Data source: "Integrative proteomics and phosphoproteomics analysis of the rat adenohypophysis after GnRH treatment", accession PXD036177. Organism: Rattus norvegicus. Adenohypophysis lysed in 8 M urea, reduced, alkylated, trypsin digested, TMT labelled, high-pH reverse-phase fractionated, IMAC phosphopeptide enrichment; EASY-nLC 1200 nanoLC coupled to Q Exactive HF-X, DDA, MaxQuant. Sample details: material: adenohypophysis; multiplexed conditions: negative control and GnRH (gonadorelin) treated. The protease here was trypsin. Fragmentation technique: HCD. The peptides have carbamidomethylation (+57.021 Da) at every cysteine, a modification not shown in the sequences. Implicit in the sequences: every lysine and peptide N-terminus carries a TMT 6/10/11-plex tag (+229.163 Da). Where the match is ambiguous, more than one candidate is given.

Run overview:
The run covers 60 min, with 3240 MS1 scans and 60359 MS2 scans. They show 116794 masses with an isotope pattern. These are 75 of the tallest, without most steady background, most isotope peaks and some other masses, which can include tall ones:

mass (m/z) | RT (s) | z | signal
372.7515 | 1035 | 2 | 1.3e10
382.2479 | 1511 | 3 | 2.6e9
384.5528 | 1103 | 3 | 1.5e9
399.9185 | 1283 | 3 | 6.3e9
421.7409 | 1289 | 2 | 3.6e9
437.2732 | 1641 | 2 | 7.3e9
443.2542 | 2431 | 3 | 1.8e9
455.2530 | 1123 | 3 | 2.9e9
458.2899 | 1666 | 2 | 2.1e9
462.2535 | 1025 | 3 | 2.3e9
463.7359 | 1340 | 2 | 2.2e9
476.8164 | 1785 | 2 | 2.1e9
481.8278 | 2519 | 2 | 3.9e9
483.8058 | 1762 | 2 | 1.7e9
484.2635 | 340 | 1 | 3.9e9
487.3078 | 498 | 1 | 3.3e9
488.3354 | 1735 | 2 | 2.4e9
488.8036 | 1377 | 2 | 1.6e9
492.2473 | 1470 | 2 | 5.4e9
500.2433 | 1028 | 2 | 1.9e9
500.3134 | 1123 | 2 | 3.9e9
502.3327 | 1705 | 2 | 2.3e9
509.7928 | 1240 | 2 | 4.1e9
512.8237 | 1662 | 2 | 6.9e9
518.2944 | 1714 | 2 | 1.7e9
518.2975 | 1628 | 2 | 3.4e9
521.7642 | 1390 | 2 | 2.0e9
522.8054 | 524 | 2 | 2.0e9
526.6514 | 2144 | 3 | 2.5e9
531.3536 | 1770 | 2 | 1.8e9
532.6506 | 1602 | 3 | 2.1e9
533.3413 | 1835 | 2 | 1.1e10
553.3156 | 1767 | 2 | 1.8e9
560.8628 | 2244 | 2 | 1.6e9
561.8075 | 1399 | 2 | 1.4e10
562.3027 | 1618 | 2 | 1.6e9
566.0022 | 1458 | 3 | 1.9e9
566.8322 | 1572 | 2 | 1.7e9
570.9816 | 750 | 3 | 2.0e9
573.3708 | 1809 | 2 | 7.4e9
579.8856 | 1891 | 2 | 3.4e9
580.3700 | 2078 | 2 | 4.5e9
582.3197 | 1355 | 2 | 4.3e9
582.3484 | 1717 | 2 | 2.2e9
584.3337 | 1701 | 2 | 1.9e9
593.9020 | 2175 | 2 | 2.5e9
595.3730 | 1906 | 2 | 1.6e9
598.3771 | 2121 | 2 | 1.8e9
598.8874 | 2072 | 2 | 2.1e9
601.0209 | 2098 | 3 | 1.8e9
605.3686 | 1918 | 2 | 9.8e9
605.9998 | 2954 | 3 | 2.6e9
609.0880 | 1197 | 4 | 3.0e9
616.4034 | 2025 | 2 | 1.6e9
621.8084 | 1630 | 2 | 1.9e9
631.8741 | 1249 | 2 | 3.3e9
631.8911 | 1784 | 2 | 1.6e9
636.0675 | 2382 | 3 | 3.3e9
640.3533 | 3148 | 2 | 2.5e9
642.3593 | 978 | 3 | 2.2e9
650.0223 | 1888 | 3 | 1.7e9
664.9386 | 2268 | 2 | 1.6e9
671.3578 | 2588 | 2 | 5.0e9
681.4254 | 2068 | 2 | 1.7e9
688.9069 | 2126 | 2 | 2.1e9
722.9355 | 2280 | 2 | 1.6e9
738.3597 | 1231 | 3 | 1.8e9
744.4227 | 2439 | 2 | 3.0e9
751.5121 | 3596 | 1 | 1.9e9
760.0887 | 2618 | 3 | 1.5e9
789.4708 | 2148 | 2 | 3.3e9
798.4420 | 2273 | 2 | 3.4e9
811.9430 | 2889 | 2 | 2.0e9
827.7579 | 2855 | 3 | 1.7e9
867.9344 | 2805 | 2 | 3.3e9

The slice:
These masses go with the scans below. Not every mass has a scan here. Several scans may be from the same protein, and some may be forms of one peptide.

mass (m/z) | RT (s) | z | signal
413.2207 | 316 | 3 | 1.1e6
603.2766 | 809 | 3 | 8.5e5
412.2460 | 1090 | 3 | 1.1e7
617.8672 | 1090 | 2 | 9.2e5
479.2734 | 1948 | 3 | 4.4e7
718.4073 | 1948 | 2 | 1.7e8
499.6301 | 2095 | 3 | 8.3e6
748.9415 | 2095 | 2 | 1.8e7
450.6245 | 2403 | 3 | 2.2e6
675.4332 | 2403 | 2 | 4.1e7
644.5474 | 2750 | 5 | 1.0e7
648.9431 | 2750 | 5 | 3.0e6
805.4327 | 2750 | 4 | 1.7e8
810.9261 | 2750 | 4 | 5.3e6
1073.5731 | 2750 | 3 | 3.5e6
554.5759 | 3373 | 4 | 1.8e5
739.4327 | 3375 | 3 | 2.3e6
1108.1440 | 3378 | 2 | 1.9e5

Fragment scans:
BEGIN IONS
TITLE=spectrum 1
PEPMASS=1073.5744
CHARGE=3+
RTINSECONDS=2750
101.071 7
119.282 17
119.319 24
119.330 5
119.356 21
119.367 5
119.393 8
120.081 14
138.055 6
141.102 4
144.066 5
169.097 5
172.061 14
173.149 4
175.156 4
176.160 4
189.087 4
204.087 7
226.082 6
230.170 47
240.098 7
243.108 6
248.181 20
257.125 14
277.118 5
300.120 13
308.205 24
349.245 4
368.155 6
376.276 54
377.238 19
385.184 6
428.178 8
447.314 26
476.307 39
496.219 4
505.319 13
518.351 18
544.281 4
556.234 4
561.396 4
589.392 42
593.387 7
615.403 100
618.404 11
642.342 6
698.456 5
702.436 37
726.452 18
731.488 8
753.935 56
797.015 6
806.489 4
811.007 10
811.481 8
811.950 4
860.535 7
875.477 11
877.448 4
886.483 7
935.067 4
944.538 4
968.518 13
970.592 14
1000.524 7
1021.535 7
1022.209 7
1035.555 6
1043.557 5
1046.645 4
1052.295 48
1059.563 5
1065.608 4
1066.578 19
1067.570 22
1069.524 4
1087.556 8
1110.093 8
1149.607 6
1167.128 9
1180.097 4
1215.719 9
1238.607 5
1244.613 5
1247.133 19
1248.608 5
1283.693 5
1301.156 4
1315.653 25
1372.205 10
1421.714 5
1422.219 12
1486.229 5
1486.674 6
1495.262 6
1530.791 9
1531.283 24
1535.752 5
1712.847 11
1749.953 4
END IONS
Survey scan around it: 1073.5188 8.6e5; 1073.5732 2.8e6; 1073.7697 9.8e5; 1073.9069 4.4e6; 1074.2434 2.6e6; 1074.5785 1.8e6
Explained peaks:
* 753.935 = y8++
* 376.276 = y1+
* 230.170 = intact tag
* 589.392 = b3+
* 476.307 = b2+
* 1315.653 = y18++
* 1067.570 = precursor-H2O+++
* 377.238 = b1+
* 1247.133 = y17++
* 1066.578 = y14++
* 726.452 = b4+
* 120.081 = immonium F
* 968.518 = y12++
* 505.319 = y2+
* 1422.219 = b20++
* 618.404 = y3+
* 1712.847 = b13+
* 875.477 = y11++
* 1372.205 = y19++
* 731.488 = y4+
* 1110.093 = y15++
* 1087.556 = b7+
* 860.535 = y5+
* 1000.524 = b6+
* 886.483 = b5+
* 1035.555 = b14++
* 1149.607 = y7+
* 642.342 = b9++
* 1059.563 = a7+
* 1244.613 = b17++
* 698.456 = a4+
* 1238.607 = y17-NH3++
* 1180.097 = b16++
* 877.448 = y18+++
* 544.281 = b7++
* 561.396 = a3+
* 1749.953 = y11+
* 1301.156 = b18++
* 349.245 = a1+
Possible peptides:
1) FVIHCNSPVWGADKCEELLEK (confidence 0.99)

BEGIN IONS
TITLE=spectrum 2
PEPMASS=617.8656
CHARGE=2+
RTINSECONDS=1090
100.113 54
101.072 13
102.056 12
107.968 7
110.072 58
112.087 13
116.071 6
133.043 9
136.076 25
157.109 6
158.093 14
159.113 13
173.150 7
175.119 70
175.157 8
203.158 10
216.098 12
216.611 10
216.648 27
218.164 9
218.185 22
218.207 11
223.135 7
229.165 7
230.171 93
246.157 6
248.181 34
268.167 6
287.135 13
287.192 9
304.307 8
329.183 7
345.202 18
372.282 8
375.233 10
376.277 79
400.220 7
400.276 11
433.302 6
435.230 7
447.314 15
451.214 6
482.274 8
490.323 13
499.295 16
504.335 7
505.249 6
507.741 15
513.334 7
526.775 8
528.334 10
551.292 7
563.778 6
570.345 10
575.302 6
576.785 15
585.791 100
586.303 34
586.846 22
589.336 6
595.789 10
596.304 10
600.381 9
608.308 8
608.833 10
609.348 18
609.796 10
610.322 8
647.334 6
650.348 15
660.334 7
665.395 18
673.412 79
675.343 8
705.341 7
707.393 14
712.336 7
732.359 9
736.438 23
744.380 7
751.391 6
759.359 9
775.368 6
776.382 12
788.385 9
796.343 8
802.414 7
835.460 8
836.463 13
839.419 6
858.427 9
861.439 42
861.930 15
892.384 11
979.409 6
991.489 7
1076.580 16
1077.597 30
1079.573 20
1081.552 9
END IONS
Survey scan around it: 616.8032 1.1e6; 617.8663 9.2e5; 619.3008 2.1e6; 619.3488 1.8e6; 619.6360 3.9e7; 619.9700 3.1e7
Explained peaks:
* 230.171 = intact tag
* 175.119 = y1+
* 110.072 = immonium H
* 736.438 = b5+
* 665.395 = b4+
* 609.348 = precursor-NH3++
* 499.295 = y5+
* 158.093 = y1-NH3+
* 707.393 = y7+
* 101.072 = immonium Q
* 112.087 = immonium R-NH3
* 400.276 = b2+
* 528.334 = b3+
* 570.345 = y6+
* 287.192 = b1+
* 372.282 = a2+
* 835.460 = y8+
* 482.274 = y5-NH3+
* 157.109 = y1-H2O+
Possible peptides:
1) GLQHAPGIGR (confidence 0.99)

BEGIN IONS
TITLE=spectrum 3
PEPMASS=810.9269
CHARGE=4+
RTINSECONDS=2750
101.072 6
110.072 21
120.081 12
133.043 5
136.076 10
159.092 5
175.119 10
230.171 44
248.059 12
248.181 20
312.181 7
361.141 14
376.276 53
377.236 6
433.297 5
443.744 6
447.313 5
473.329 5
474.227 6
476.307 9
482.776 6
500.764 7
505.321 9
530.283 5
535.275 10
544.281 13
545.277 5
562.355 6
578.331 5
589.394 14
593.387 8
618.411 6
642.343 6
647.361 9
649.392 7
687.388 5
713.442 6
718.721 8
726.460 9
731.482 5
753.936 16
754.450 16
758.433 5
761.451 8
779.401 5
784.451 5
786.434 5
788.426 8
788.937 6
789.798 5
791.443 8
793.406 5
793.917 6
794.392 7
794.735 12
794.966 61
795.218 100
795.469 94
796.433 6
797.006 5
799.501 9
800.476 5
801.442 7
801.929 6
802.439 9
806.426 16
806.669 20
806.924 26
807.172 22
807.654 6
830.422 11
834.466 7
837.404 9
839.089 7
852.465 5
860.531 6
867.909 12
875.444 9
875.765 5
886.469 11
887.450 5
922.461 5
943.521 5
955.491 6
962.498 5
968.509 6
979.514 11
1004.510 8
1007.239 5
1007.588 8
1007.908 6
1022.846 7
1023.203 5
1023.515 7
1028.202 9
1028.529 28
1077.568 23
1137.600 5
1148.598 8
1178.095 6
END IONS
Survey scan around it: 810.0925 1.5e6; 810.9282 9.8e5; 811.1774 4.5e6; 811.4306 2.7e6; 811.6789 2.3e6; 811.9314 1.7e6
Against scan 1, the neutral mass is about 21.98 Da heavier. Shared peaks include scan 1's b7++, b9++, y1+, y2+, y3+, y4+, y5+ and y8++. Moved by the same mass, divided by the ion's charge: scan 1's y12++ to 979.514, y14++ to 1077.568.
Explained peaks:
* 376.276 = y1+
* 230.171 = intact tag
* 806.924 = precursor-NH3++++ M+1
* 1077.568 = y14++
* 807.172 = precursor-NH3++++ M+2
* 110.072 = immonium H
* 806.669 = precursor-NH3++++
* 753.936 = y8++
* 806.426 = precursor-H2O++++
* 589.394 = b3+
* 544.281 = b7++
* 120.081 = immonium F
* 867.909 = b13++
* 979.514 = y12++
* 886.469 = b5+
* 535.275 = b7-H2O++
* 505.321 = y2+
* 837.404 = b17+++
* 476.307 = b2+
* 726.460 = b4+
* 718.721 = y14+++
* 839.089 = y17+++
* 794.392 = b16+++
* 500.764 = b6++
* 860.531 = y5+
* 618.411 = y3+
* 377.236 = b1+
* 642.343 = b9++
* 443.744 = b5++
* 1178.095 = y16++
* 955.491 = y20+++
* 133.043 = immonium C(cam)
* 159.092 = immonium W
* 731.482 = y4+
* 922.461 = y19+++
Possible peptides:
1) FVIHCNSPVWGADKCEELLEK, carrying a sodium ion in place of a proton (+21.982 Da) at an undetermined site (confidence 0.90)

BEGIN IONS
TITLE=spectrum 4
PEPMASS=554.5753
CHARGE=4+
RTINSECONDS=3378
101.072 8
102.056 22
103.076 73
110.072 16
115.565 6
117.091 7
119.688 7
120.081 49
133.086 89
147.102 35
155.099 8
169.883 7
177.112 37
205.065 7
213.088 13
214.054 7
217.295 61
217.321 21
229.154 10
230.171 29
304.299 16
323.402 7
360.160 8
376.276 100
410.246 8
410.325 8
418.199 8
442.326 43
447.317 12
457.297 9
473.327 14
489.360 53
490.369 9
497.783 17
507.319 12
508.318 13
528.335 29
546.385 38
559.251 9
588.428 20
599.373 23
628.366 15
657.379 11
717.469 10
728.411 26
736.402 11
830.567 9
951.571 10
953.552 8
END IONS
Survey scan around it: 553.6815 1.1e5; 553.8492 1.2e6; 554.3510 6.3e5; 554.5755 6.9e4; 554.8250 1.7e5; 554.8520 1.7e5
Explained peaks:
* 376.276 = y1+
* 489.360 = y2+
* 120.081 = immonium F
* 528.335 = b3+
* 230.171 = intact tag
* 728.411 = b5+
* 599.373 = b4+
* 102.056 = immonium E
* 588.428 = y3+
* 717.469 = y4+
* 457.297 = b2+
* 559.251 = int PDFAQ
* 101.072 = immonium Q
Possible peptides:
1) NLAAEPDFAQVLEVLK (confidence 0.99)

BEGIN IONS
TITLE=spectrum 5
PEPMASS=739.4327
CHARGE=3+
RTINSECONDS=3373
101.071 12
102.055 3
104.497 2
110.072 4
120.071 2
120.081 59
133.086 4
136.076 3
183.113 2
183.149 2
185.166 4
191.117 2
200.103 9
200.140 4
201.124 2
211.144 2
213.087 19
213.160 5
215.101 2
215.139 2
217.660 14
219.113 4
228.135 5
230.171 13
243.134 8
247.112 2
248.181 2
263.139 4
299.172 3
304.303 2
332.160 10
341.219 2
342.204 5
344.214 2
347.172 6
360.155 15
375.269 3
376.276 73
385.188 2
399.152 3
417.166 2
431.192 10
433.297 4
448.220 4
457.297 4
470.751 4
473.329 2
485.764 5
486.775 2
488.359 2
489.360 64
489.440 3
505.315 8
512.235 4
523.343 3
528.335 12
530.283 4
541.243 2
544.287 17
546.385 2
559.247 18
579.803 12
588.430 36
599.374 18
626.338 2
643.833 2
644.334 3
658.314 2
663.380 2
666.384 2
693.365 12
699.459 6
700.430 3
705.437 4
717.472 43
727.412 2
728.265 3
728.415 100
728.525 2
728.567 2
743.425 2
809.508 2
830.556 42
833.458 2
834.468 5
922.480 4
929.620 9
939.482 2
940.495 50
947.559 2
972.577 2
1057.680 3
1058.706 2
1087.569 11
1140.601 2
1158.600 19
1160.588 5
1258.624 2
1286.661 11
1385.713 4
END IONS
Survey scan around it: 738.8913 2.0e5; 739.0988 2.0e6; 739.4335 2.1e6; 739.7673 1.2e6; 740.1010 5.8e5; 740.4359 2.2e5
Explained peaks:
* 728.415 = b5+
* 376.276 = y1+
* 489.360 = y2+
* 120.081 = immonium F
* 940.495 = b7+
* 717.472 = y4+
* 830.556 = y5+
* 588.430 = y3+
* 1158.600 = b9+
* 213.087 = int PD
* 599.374 = b4+
* 360.155 = int PDF
* 230.171 = intact tag
* 101.071 = immonium Q
* 528.335 = b3+
* 1087.569 = b8+
* 1286.661 = b10+
* 431.192 = int PDFA
* 929.620 = y6+
* 200.103 = int AQ
* 243.134 = int LE
* 347.172 = int FAQ
* 699.459 = y4-H2O+
* 342.204 = int VLE
* 213.160 = int VL
* 228.135 = int QV
* 219.113 = int FA
* 185.166 = int VL-CO
* 922.480 = b7-H2O+
* 200.140 = int QV-CO
* 457.297 = b2+
* 1057.680 = y7+
* 102.055 = immonium E
* 299.172 = int AQV
* 344.214 = b1+
* 215.139 = int LE-CO
* 1140.601 = b9-H2O+
* 191.117 = int FA-CO
* 341.219 = int QVL
Possible peptides:
1) NLAAEPDFAQVLEVLK via the M+1 peak (confidence 0.99)

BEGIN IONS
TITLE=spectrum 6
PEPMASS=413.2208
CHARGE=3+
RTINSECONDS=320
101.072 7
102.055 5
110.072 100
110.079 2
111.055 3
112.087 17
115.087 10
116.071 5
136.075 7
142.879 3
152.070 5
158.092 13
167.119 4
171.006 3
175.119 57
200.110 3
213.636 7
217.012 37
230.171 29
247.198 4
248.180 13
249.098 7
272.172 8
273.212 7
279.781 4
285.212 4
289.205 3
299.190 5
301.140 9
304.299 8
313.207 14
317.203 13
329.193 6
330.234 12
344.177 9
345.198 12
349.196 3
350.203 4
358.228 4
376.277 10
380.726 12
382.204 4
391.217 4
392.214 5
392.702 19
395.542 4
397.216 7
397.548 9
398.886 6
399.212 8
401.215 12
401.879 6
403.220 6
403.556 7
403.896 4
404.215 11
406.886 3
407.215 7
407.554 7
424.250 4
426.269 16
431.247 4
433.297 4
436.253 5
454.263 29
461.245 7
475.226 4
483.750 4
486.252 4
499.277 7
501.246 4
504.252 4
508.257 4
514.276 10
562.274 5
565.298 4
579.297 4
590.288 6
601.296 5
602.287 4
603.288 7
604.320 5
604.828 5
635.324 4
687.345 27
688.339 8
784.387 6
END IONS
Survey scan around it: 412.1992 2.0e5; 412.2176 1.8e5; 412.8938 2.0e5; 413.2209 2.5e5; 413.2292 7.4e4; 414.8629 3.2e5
Explained peaks:
* 110.072 = immonium H
* 175.119 = y1+
* 454.263 = b2+
* 230.171 = intact tag
* 687.345 = y6+
* 392.702 = y7++
* 112.087 = immonium R-NH3
* 426.269 = a2+
* 317.203 = b1+
* 158.092 = y1-NH3+
* 344.177 = y6++
* 407.554 = precursor-H2O+++ M+1
* 461.245 = y4+
* 101.072 = immonium Q
* 407.215 = precursor-H2O+++
* 590.288 = y5+
* 436.253 = b2-H2O+
* 102.055 = immonium E
* 289.205 = a1+
Possible peptides:
1) SHPPEQGTR (confidence 0.98)

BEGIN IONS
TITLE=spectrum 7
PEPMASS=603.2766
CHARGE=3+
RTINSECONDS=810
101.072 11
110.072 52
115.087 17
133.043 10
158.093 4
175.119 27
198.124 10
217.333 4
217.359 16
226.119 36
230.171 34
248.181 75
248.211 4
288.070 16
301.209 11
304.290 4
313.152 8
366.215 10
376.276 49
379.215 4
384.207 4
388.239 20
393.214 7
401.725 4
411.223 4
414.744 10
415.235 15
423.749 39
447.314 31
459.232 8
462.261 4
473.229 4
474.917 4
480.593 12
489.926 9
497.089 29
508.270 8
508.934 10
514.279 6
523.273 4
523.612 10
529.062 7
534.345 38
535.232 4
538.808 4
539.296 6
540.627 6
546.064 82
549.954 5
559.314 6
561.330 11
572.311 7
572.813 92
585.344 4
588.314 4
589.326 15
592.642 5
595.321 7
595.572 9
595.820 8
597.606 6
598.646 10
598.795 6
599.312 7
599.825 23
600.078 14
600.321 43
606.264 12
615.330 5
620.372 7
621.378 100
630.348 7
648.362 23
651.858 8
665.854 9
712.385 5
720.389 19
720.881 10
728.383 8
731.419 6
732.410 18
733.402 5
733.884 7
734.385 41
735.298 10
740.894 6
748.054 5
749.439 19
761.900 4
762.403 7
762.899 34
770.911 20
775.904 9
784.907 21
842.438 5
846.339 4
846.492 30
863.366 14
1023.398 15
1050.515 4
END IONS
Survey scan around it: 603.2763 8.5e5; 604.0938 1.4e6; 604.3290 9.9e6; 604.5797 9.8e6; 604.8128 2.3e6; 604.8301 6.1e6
Explained peaks:
* 110.072 = immonium H
* 230.171 = intact tag
* 175.119 = y1+
* 648.362 = b4+
* 1023.398 = y8+
* 863.366 = y7+
* 606.264 = y5+
* 561.330 = b3+
* 101.072 = immonium Q
* 735.298 = y6+
* 133.043 = immonium C(cam)
* 393.214 = b5++
* 630.348 = b4-H2O+
* 597.606 = precursor-NH3+++
* 535.232 = y4+
* 384.207 = b5-H2O++
* 473.229 = b6++
* 462.261 = b2+
* 158.093 = y1-NH3+
* 846.339 = y7-NH3+
Possible peptides:
1) MTVSHCQEACAER (confidence 0.90)

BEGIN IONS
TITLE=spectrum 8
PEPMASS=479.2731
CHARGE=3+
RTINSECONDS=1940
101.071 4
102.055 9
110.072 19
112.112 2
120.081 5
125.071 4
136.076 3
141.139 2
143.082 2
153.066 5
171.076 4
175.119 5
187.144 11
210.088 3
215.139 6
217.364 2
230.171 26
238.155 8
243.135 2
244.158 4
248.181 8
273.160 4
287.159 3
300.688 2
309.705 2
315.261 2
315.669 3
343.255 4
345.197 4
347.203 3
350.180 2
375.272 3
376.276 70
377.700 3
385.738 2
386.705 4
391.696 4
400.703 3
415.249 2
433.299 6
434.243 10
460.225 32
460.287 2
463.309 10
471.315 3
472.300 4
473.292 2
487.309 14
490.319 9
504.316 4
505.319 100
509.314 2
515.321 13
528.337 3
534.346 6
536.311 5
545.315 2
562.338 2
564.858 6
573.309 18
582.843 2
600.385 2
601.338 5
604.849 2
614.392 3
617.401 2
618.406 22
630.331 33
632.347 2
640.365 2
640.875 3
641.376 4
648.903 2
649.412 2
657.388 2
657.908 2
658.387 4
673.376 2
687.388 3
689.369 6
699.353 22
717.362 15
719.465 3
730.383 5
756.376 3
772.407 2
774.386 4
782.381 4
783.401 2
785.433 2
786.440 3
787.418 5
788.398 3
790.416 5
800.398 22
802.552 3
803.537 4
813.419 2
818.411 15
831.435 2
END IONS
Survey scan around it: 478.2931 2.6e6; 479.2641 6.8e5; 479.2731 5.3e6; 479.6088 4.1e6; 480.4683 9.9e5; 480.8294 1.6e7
Explained peaks:
* 505.319 = y2+
* 376.276 = y1+
* 630.331 = b4+
* 460.225 = b2+
* 230.171 = intact tag
* 800.398 = b6-H2O+
* 618.406 = y3+
* 699.353 = b5-H2O+
* 573.309 = b3+
* 717.362 = b5+
* 818.411 = b6+
* 487.309 = y2-H2O+
* 187.144 = int TL-CO
* 102.055 = immonium E
* 689.369 = a5+
* 215.139 = int TL
* 790.416 = a6+
* 244.158 = y2-H2O++
* 345.197 = b1+
* 243.135 = int LE
* 545.315 = a3+
* 309.705 = y3++
Possible peptides:
1) DDLGSTLEK (confidence 0.99)

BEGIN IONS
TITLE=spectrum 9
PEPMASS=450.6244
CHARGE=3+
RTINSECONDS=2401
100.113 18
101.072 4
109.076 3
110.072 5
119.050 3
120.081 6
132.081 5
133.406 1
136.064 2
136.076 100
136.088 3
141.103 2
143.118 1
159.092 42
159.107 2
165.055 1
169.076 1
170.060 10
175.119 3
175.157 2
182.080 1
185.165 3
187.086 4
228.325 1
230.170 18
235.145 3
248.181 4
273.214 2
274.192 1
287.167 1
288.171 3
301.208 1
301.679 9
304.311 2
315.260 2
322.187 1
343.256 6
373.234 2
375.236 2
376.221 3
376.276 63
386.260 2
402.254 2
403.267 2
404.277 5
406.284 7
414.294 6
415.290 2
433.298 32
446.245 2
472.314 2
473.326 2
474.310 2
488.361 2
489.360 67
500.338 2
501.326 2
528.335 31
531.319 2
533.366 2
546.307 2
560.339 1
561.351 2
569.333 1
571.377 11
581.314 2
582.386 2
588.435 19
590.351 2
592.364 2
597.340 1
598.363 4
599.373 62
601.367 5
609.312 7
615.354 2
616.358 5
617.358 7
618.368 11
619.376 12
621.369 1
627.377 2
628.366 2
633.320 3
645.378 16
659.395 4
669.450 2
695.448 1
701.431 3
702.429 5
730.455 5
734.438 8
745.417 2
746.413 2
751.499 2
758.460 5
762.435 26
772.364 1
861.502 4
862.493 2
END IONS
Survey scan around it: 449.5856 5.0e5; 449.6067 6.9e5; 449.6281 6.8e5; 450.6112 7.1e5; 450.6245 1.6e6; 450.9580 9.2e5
Explained peaks:
* 136.076 = immonium Y
* 489.360 = y2+
* 376.276 = y1+
* 599.373 = b4+
* 528.335 = b3+
* 762.435 = b5+
* 588.435 = y3+
* 230.170 = intact tag
* 571.377 = a4+
* 734.438 = a5+
* 414.294 = b2+
* 343.256 = b1+
* 861.502 = b6+
* 376.221 = int YVI
* 500.338 = a3+
* 315.260 = a1+
* 745.417 = b5-NH3+
* 751.499 = y4+
Possible peptides:
1) IANAYVIK (confidence 0.99)

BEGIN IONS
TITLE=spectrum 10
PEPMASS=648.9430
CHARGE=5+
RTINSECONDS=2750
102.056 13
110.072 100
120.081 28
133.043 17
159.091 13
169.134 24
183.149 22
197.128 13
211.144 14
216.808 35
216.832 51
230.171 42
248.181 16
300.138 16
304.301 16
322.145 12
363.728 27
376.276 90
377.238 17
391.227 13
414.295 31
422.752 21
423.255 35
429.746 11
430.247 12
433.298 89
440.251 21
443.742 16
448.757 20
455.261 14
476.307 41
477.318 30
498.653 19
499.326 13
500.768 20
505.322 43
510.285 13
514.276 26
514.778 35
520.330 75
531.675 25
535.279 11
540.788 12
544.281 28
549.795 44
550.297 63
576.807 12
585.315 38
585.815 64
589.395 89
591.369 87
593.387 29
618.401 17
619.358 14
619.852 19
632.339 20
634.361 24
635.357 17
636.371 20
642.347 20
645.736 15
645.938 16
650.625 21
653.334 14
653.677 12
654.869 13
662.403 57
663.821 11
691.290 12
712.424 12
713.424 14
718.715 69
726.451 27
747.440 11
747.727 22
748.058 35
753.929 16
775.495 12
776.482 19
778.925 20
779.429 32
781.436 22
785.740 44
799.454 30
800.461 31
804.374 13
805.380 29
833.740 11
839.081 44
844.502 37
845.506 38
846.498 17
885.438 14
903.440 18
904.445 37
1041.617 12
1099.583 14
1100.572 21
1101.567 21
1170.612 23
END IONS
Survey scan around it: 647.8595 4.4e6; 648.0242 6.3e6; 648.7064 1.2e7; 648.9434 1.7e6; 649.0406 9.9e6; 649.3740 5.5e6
The same neutral mass as scan 3, in a different charge state and at about the same time. Shared peaks include that scan's b7++, b9++, y1+, y2+, y3+, y8++, y14+++ and y17+++.
Explained peaks:
* 110.072 = immonium H
* 376.276 = y1+
* 589.395 = b3+
* 718.715 = y14+++
* 839.081 = y17+++
* 785.740 = y16+++
* 505.322 = y2+
* 230.171 = intact tag
* 476.307 = b2+
* 748.058 = y15+++ M+1
* 120.081 = immonium F
* 544.281 = b7++
* 726.451 = b4+
* 363.728 = b4++
* 747.727 = y15+++
* 642.347 = b9++
* 500.768 = b6++
* 133.043 = immonium C(cam)
* 377.238 = b1+
* 618.401 = y3+
* 443.742 = b5++
* 753.929 = y8++
* 653.334 = y12+++
* 102.056 = immonium E
* 159.091 = immonium W
* 535.279 = b7-H2O++
Possible peptides:
1) FVIHCNSPVWGADKCEELLEK with a sodium ion in place of a proton (+21.982 Da); the site is not settled (confidence 0.90)

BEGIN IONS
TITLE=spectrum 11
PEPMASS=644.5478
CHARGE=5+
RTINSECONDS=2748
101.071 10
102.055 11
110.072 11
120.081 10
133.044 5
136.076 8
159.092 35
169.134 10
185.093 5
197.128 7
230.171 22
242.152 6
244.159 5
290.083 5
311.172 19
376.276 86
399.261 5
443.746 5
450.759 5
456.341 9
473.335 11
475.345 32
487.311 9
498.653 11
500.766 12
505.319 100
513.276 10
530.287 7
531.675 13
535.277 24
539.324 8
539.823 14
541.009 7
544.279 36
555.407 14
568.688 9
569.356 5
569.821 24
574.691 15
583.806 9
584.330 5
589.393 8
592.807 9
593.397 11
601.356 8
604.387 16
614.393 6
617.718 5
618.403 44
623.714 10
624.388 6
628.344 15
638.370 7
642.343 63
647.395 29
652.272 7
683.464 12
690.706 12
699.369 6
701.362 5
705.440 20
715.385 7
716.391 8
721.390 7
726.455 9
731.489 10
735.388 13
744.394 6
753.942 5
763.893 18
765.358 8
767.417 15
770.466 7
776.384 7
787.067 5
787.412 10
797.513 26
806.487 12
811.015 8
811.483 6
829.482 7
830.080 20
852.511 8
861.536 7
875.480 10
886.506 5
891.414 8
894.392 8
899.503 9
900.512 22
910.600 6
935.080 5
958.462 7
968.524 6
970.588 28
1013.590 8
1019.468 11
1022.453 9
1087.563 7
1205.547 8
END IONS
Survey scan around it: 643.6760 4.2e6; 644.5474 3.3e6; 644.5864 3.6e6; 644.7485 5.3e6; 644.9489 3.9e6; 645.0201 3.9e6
Same neutral mass as scan 1, in a different charge state and at about the same time. The peaks in common include scan 1's b9++, y1+, y2+, y3+, y4+, y8++, y11++ and y12++.
Explained peaks:
* 505.319 = y2+
* 376.276 = y1+
* 642.343 = b9++
* 618.403 = y3+
* 544.279 = b7++
* 159.092 = immonium W
* 535.277 = b7-H2O++
* 230.171 = intact tag
* 830.080 = b17+++
* 763.893 = b11++
* 735.388 = b10++
* 500.766 = b6++
* 690.706 = b14+++
* 102.055 = immonium E
* 110.072 = immonium H
* 169.134 = int PV-CO
* 875.480 = y11++
* 120.081 = immonium F
* 731.489 = y4+
* 487.311 = y2-H2O+
* 583.806 = b8-H2O++
* 726.455 = b4+
* 592.807 = b8++
* 589.393 = b3+
* 601.356 = int GADK
* 776.384 = int KCEE
* 1087.563 = b7+
* 197.128 = int PV
* 968.524 = y12++
* 787.067 = b16+++
* 133.044 = immonium C(cam)
* 244.159 = y2-H2O++
* 185.093 = int SP
* 290.083 = int CE
* 443.746 = b5++
* 753.942 = y8++
Possible peptides:
1) FVIHCNSPVWGADKCEELLEK (confidence 0.99)

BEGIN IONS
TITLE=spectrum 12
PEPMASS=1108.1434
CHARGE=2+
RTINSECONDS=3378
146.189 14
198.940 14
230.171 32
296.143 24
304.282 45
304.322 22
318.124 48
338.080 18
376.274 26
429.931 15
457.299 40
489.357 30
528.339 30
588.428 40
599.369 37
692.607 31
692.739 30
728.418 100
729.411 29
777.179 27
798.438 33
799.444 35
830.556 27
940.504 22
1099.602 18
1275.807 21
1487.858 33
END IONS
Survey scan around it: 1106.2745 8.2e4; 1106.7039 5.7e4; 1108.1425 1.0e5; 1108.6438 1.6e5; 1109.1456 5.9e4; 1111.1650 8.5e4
The same neutral mass as scan 4, at another charge and at about the same time. Shared peaks include scan 4's b2+, b3+, b4+, b5+, y1+, y2+ and y3+.
Explained peaks:
* 728.418 = b5+
* 588.428 = y3+
* 457.299 = b2+
* 599.369 = b4+
* 1487.858 = y11+
* 230.171 = intact tag
* 528.339 = b3+
* 489.357 = y2+
* 830.556 = y5+
* 376.274 = y1+
* 940.504 = b7+
* 1275.807 = y9+
Possible peptides:
1) NLAAEPDFAQVLEVLK (confidence 0.99)

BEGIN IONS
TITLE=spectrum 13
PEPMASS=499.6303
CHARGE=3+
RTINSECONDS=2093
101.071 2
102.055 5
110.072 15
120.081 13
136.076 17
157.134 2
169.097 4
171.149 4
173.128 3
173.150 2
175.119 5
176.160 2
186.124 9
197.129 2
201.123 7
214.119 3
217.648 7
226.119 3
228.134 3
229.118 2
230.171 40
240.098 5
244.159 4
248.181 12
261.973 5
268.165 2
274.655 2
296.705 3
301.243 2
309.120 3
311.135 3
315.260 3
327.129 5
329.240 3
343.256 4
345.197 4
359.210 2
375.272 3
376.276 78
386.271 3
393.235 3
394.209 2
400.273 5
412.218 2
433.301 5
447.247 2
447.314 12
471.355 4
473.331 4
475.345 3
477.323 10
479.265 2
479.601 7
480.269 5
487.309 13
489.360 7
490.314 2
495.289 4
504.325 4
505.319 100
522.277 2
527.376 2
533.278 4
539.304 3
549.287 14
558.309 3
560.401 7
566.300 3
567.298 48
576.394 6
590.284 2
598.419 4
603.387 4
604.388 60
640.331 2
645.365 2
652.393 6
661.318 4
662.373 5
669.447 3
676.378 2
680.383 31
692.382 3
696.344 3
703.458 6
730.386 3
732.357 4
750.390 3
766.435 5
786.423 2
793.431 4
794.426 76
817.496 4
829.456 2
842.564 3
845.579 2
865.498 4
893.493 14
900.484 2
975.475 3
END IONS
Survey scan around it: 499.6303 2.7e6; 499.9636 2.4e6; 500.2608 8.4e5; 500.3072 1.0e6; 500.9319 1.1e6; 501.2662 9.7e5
Explained peaks:
* 505.319 = y2+
* 376.276 = y1+
* 794.426 = b5+
* 604.388 = y3+
* 567.298 = b3+
* 230.171 = intact tag
* 680.383 = b4+
* 136.076 = immonium Y
* 893.493 = b6+
* 549.287 = b3-H2O+
* 487.309 = y2-H2O+
* 186.124 = int NV-CO
* 201.123 = int SI
* 703.458 = y4+
* 766.435 = a5+
* 480.269 = b2+
* 102.055 = immonium E
* 662.373 = b4-H2O+
* 244.159 = y2-H2O++
* 865.498 = a6+
* 817.496 = y5+
* 393.235 = b1+
* 539.304 = a3+
* 228.134 = int IN
* 214.119 = int NV
* 173.128 = int SI-CO
* 229.118 = int VE
Possible peptides:
1) YSSINVVEK (confidence 0.99)

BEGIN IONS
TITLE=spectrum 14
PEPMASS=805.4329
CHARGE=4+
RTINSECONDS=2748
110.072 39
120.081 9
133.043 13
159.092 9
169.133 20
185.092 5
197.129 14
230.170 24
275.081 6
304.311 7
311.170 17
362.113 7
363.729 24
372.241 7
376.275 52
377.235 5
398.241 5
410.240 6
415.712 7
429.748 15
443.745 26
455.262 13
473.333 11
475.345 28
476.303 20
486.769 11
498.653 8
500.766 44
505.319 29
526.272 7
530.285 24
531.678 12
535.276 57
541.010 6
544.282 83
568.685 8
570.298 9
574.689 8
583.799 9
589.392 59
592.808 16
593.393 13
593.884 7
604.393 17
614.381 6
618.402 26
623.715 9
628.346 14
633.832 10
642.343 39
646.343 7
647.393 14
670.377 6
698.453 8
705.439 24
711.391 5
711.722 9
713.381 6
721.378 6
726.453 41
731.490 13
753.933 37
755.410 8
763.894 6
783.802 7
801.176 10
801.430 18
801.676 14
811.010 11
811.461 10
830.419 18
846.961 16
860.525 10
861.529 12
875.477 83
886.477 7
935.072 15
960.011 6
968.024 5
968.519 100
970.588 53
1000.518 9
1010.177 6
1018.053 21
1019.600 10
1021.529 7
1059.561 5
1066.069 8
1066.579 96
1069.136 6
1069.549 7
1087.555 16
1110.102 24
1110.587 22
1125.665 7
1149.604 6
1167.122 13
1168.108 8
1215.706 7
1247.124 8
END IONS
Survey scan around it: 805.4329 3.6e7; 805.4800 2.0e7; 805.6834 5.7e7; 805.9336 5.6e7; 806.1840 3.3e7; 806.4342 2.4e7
The same neutral mass as scan 11, in a different charge state and at about the same time. Recurring here: that scan's b11++, y1+, y2+, y3+, y4+, y8++, y11++ and y12++.
Explained peaks:
* 968.519 = y12++
* 1066.579 = y14++
* 544.282 = b7++
* 875.477 = y11++
* 589.392 = b3+
* 535.276 = b7-H2O++
* 376.275 = y1+
* 500.766 = b6++
* 726.453 = b4+
* 110.072 = immonium H
* 642.343 = b9++
* 753.933 = y8++
* 505.319 = y2+
* 443.745 = b5++
* 618.402 = y3+
* 1110.102 = y15++
* 363.729 = b4++
* 230.170 = intact tag
* 1018.053 = y13++
* 169.133 = int PV-CO
* 476.303 = b2+
* 801.430 = precursor-NH3++++ M+1
* 846.961 = y10++
* 592.808 = b8++
* 1087.555 = b7+
* 801.676 = precursor-NH3++++ M+2
* 197.129 = int PV
* 1167.122 = y16++
* 731.490 = y4+
* 133.043 = immonium C(cam)
* 633.832 = b9-NH3++
* 801.176 = precursor-NH3++++
* 860.525 = y5+
* 583.799 = b8-H2O++
* 1000.518 = b6+
* 120.081 = immonium F
* 711.722 = y14+++ M+1
* 159.092 = immonium W
* 1247.124 = y17++
* 698.453 = a4+
* 886.477 = b5+
* 1069.549 = b7-H2O+
* 362.113 = int CNS
* 960.011 = y12-NH3++
* 763.894 = b11++
* 1149.604 = y7+
* 275.081 = int CN
* 185.092 = int SP
* 377.235 = b1+
* 711.391 = y14+++
* 1059.561 = a7+
Possible peptides:
1) FVIHCNSPVWGADKCEELLEK (confidence 0.99)

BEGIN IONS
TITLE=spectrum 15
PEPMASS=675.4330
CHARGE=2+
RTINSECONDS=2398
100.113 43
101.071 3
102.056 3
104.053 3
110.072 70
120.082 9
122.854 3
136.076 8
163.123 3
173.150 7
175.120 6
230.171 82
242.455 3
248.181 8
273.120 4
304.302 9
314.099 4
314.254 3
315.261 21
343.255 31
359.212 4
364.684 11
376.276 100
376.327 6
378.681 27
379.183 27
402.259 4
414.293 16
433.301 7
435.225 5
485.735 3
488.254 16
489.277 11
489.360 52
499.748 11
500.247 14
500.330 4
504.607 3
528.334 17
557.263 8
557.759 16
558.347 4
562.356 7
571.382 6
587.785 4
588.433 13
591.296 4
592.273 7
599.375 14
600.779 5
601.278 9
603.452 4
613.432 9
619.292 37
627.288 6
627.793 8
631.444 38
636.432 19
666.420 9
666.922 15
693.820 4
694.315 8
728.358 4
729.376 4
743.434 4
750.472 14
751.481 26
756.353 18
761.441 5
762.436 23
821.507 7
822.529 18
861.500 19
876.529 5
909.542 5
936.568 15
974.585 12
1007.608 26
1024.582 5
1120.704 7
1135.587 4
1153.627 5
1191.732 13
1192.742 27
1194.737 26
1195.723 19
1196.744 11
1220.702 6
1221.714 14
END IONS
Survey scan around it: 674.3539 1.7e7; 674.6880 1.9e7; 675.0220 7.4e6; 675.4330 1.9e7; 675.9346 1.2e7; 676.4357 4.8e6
Same neutral mass as scan 9, in a different charge state and at about the same time. Shared peaks include that scan's b3+, b4+, b5+, b6+, y1+, y2+, y3+ and y4+.
Explained peaks:
* 376.276 = y1+
* 230.171 = intact tag
* 489.360 = y2+
* 343.255 = b1+
* 1007.608 = y7+
* 751.481 = y4+
* 762.436 = b5+
* 315.261 = a1+
* 861.500 = b6+
* 822.529 = y5+
* 528.334 = b3+
* 414.293 = b2+
* 666.922 = precursor-NH3++
* 936.568 = y6+
* 599.375 = b4+
* 588.433 = y3+
* 974.585 = b7+
* 666.420 = precursor-H2O++
* 136.076 = immonium Y
* 500.330 = a3+
Possible peptides:
1) IANAYVIK (confidence 0.99)

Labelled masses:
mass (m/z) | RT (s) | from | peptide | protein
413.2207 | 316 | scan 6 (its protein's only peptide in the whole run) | SHPPEQGTR | Luzp1 (rests on one peptide)
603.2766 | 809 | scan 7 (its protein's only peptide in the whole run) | MTVSHCQEACAER | Wscd1 (rests on one peptide)
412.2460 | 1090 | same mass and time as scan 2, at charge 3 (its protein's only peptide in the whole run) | GLQHAPGIGR | Foxred1 (rests on one peptide)
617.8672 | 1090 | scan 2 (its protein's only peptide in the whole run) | GLQHAPGIGR | Foxred1 (rests on one peptide)
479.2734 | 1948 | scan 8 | DDLGSTLEK | a variant or close relative of Macroh2a1
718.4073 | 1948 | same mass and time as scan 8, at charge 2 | DDLGSTLEK | a variant or close relative of Macroh2a1
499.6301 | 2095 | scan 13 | YSSINVVEK | Bcap29
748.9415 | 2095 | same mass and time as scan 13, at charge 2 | YSSINVVEK | Bcap29
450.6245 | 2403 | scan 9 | IANAYVIK | Rmdn1
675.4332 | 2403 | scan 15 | IANAYVIK | Rmdn1
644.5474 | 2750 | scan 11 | FVIHCNSPVWGADKCEELLEK | Macroh2a1
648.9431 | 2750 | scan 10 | FVIHCNSPVWGADKCEELLEK plus a sodium ion in place of a proton (+21.982 Da), site not determined | Macroh2a1
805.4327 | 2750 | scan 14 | FVIHCNSPVWGADKCEELLEK | Macroh2a1
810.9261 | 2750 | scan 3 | FVIHCNSPVWGADKCEELLEK with a sodium ion in place of a proton (+21.982 Da); the site is not settled | Macroh2a1
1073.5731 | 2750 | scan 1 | FVIHCNSPVWGADKCEELLEK | Macroh2a1
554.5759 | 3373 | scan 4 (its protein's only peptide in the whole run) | NLAAEPDFAQVLEVLK | Sgsh (rests on one peptide)
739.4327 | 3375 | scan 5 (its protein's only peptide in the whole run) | NLAAEPDFAQVLEVLK via the M+1 peak | Sgsh (rests on one peptide)
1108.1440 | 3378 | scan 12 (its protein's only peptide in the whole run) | NLAAEPDFAQVLEVLK | Sgsh (rests on one peptide)

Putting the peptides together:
- Scans 1, 3, 8, 10, 11 and 14: 2 peptides of Core histone macro-H2A.1 (Macroh2a1, Q02874) or of its close relatives.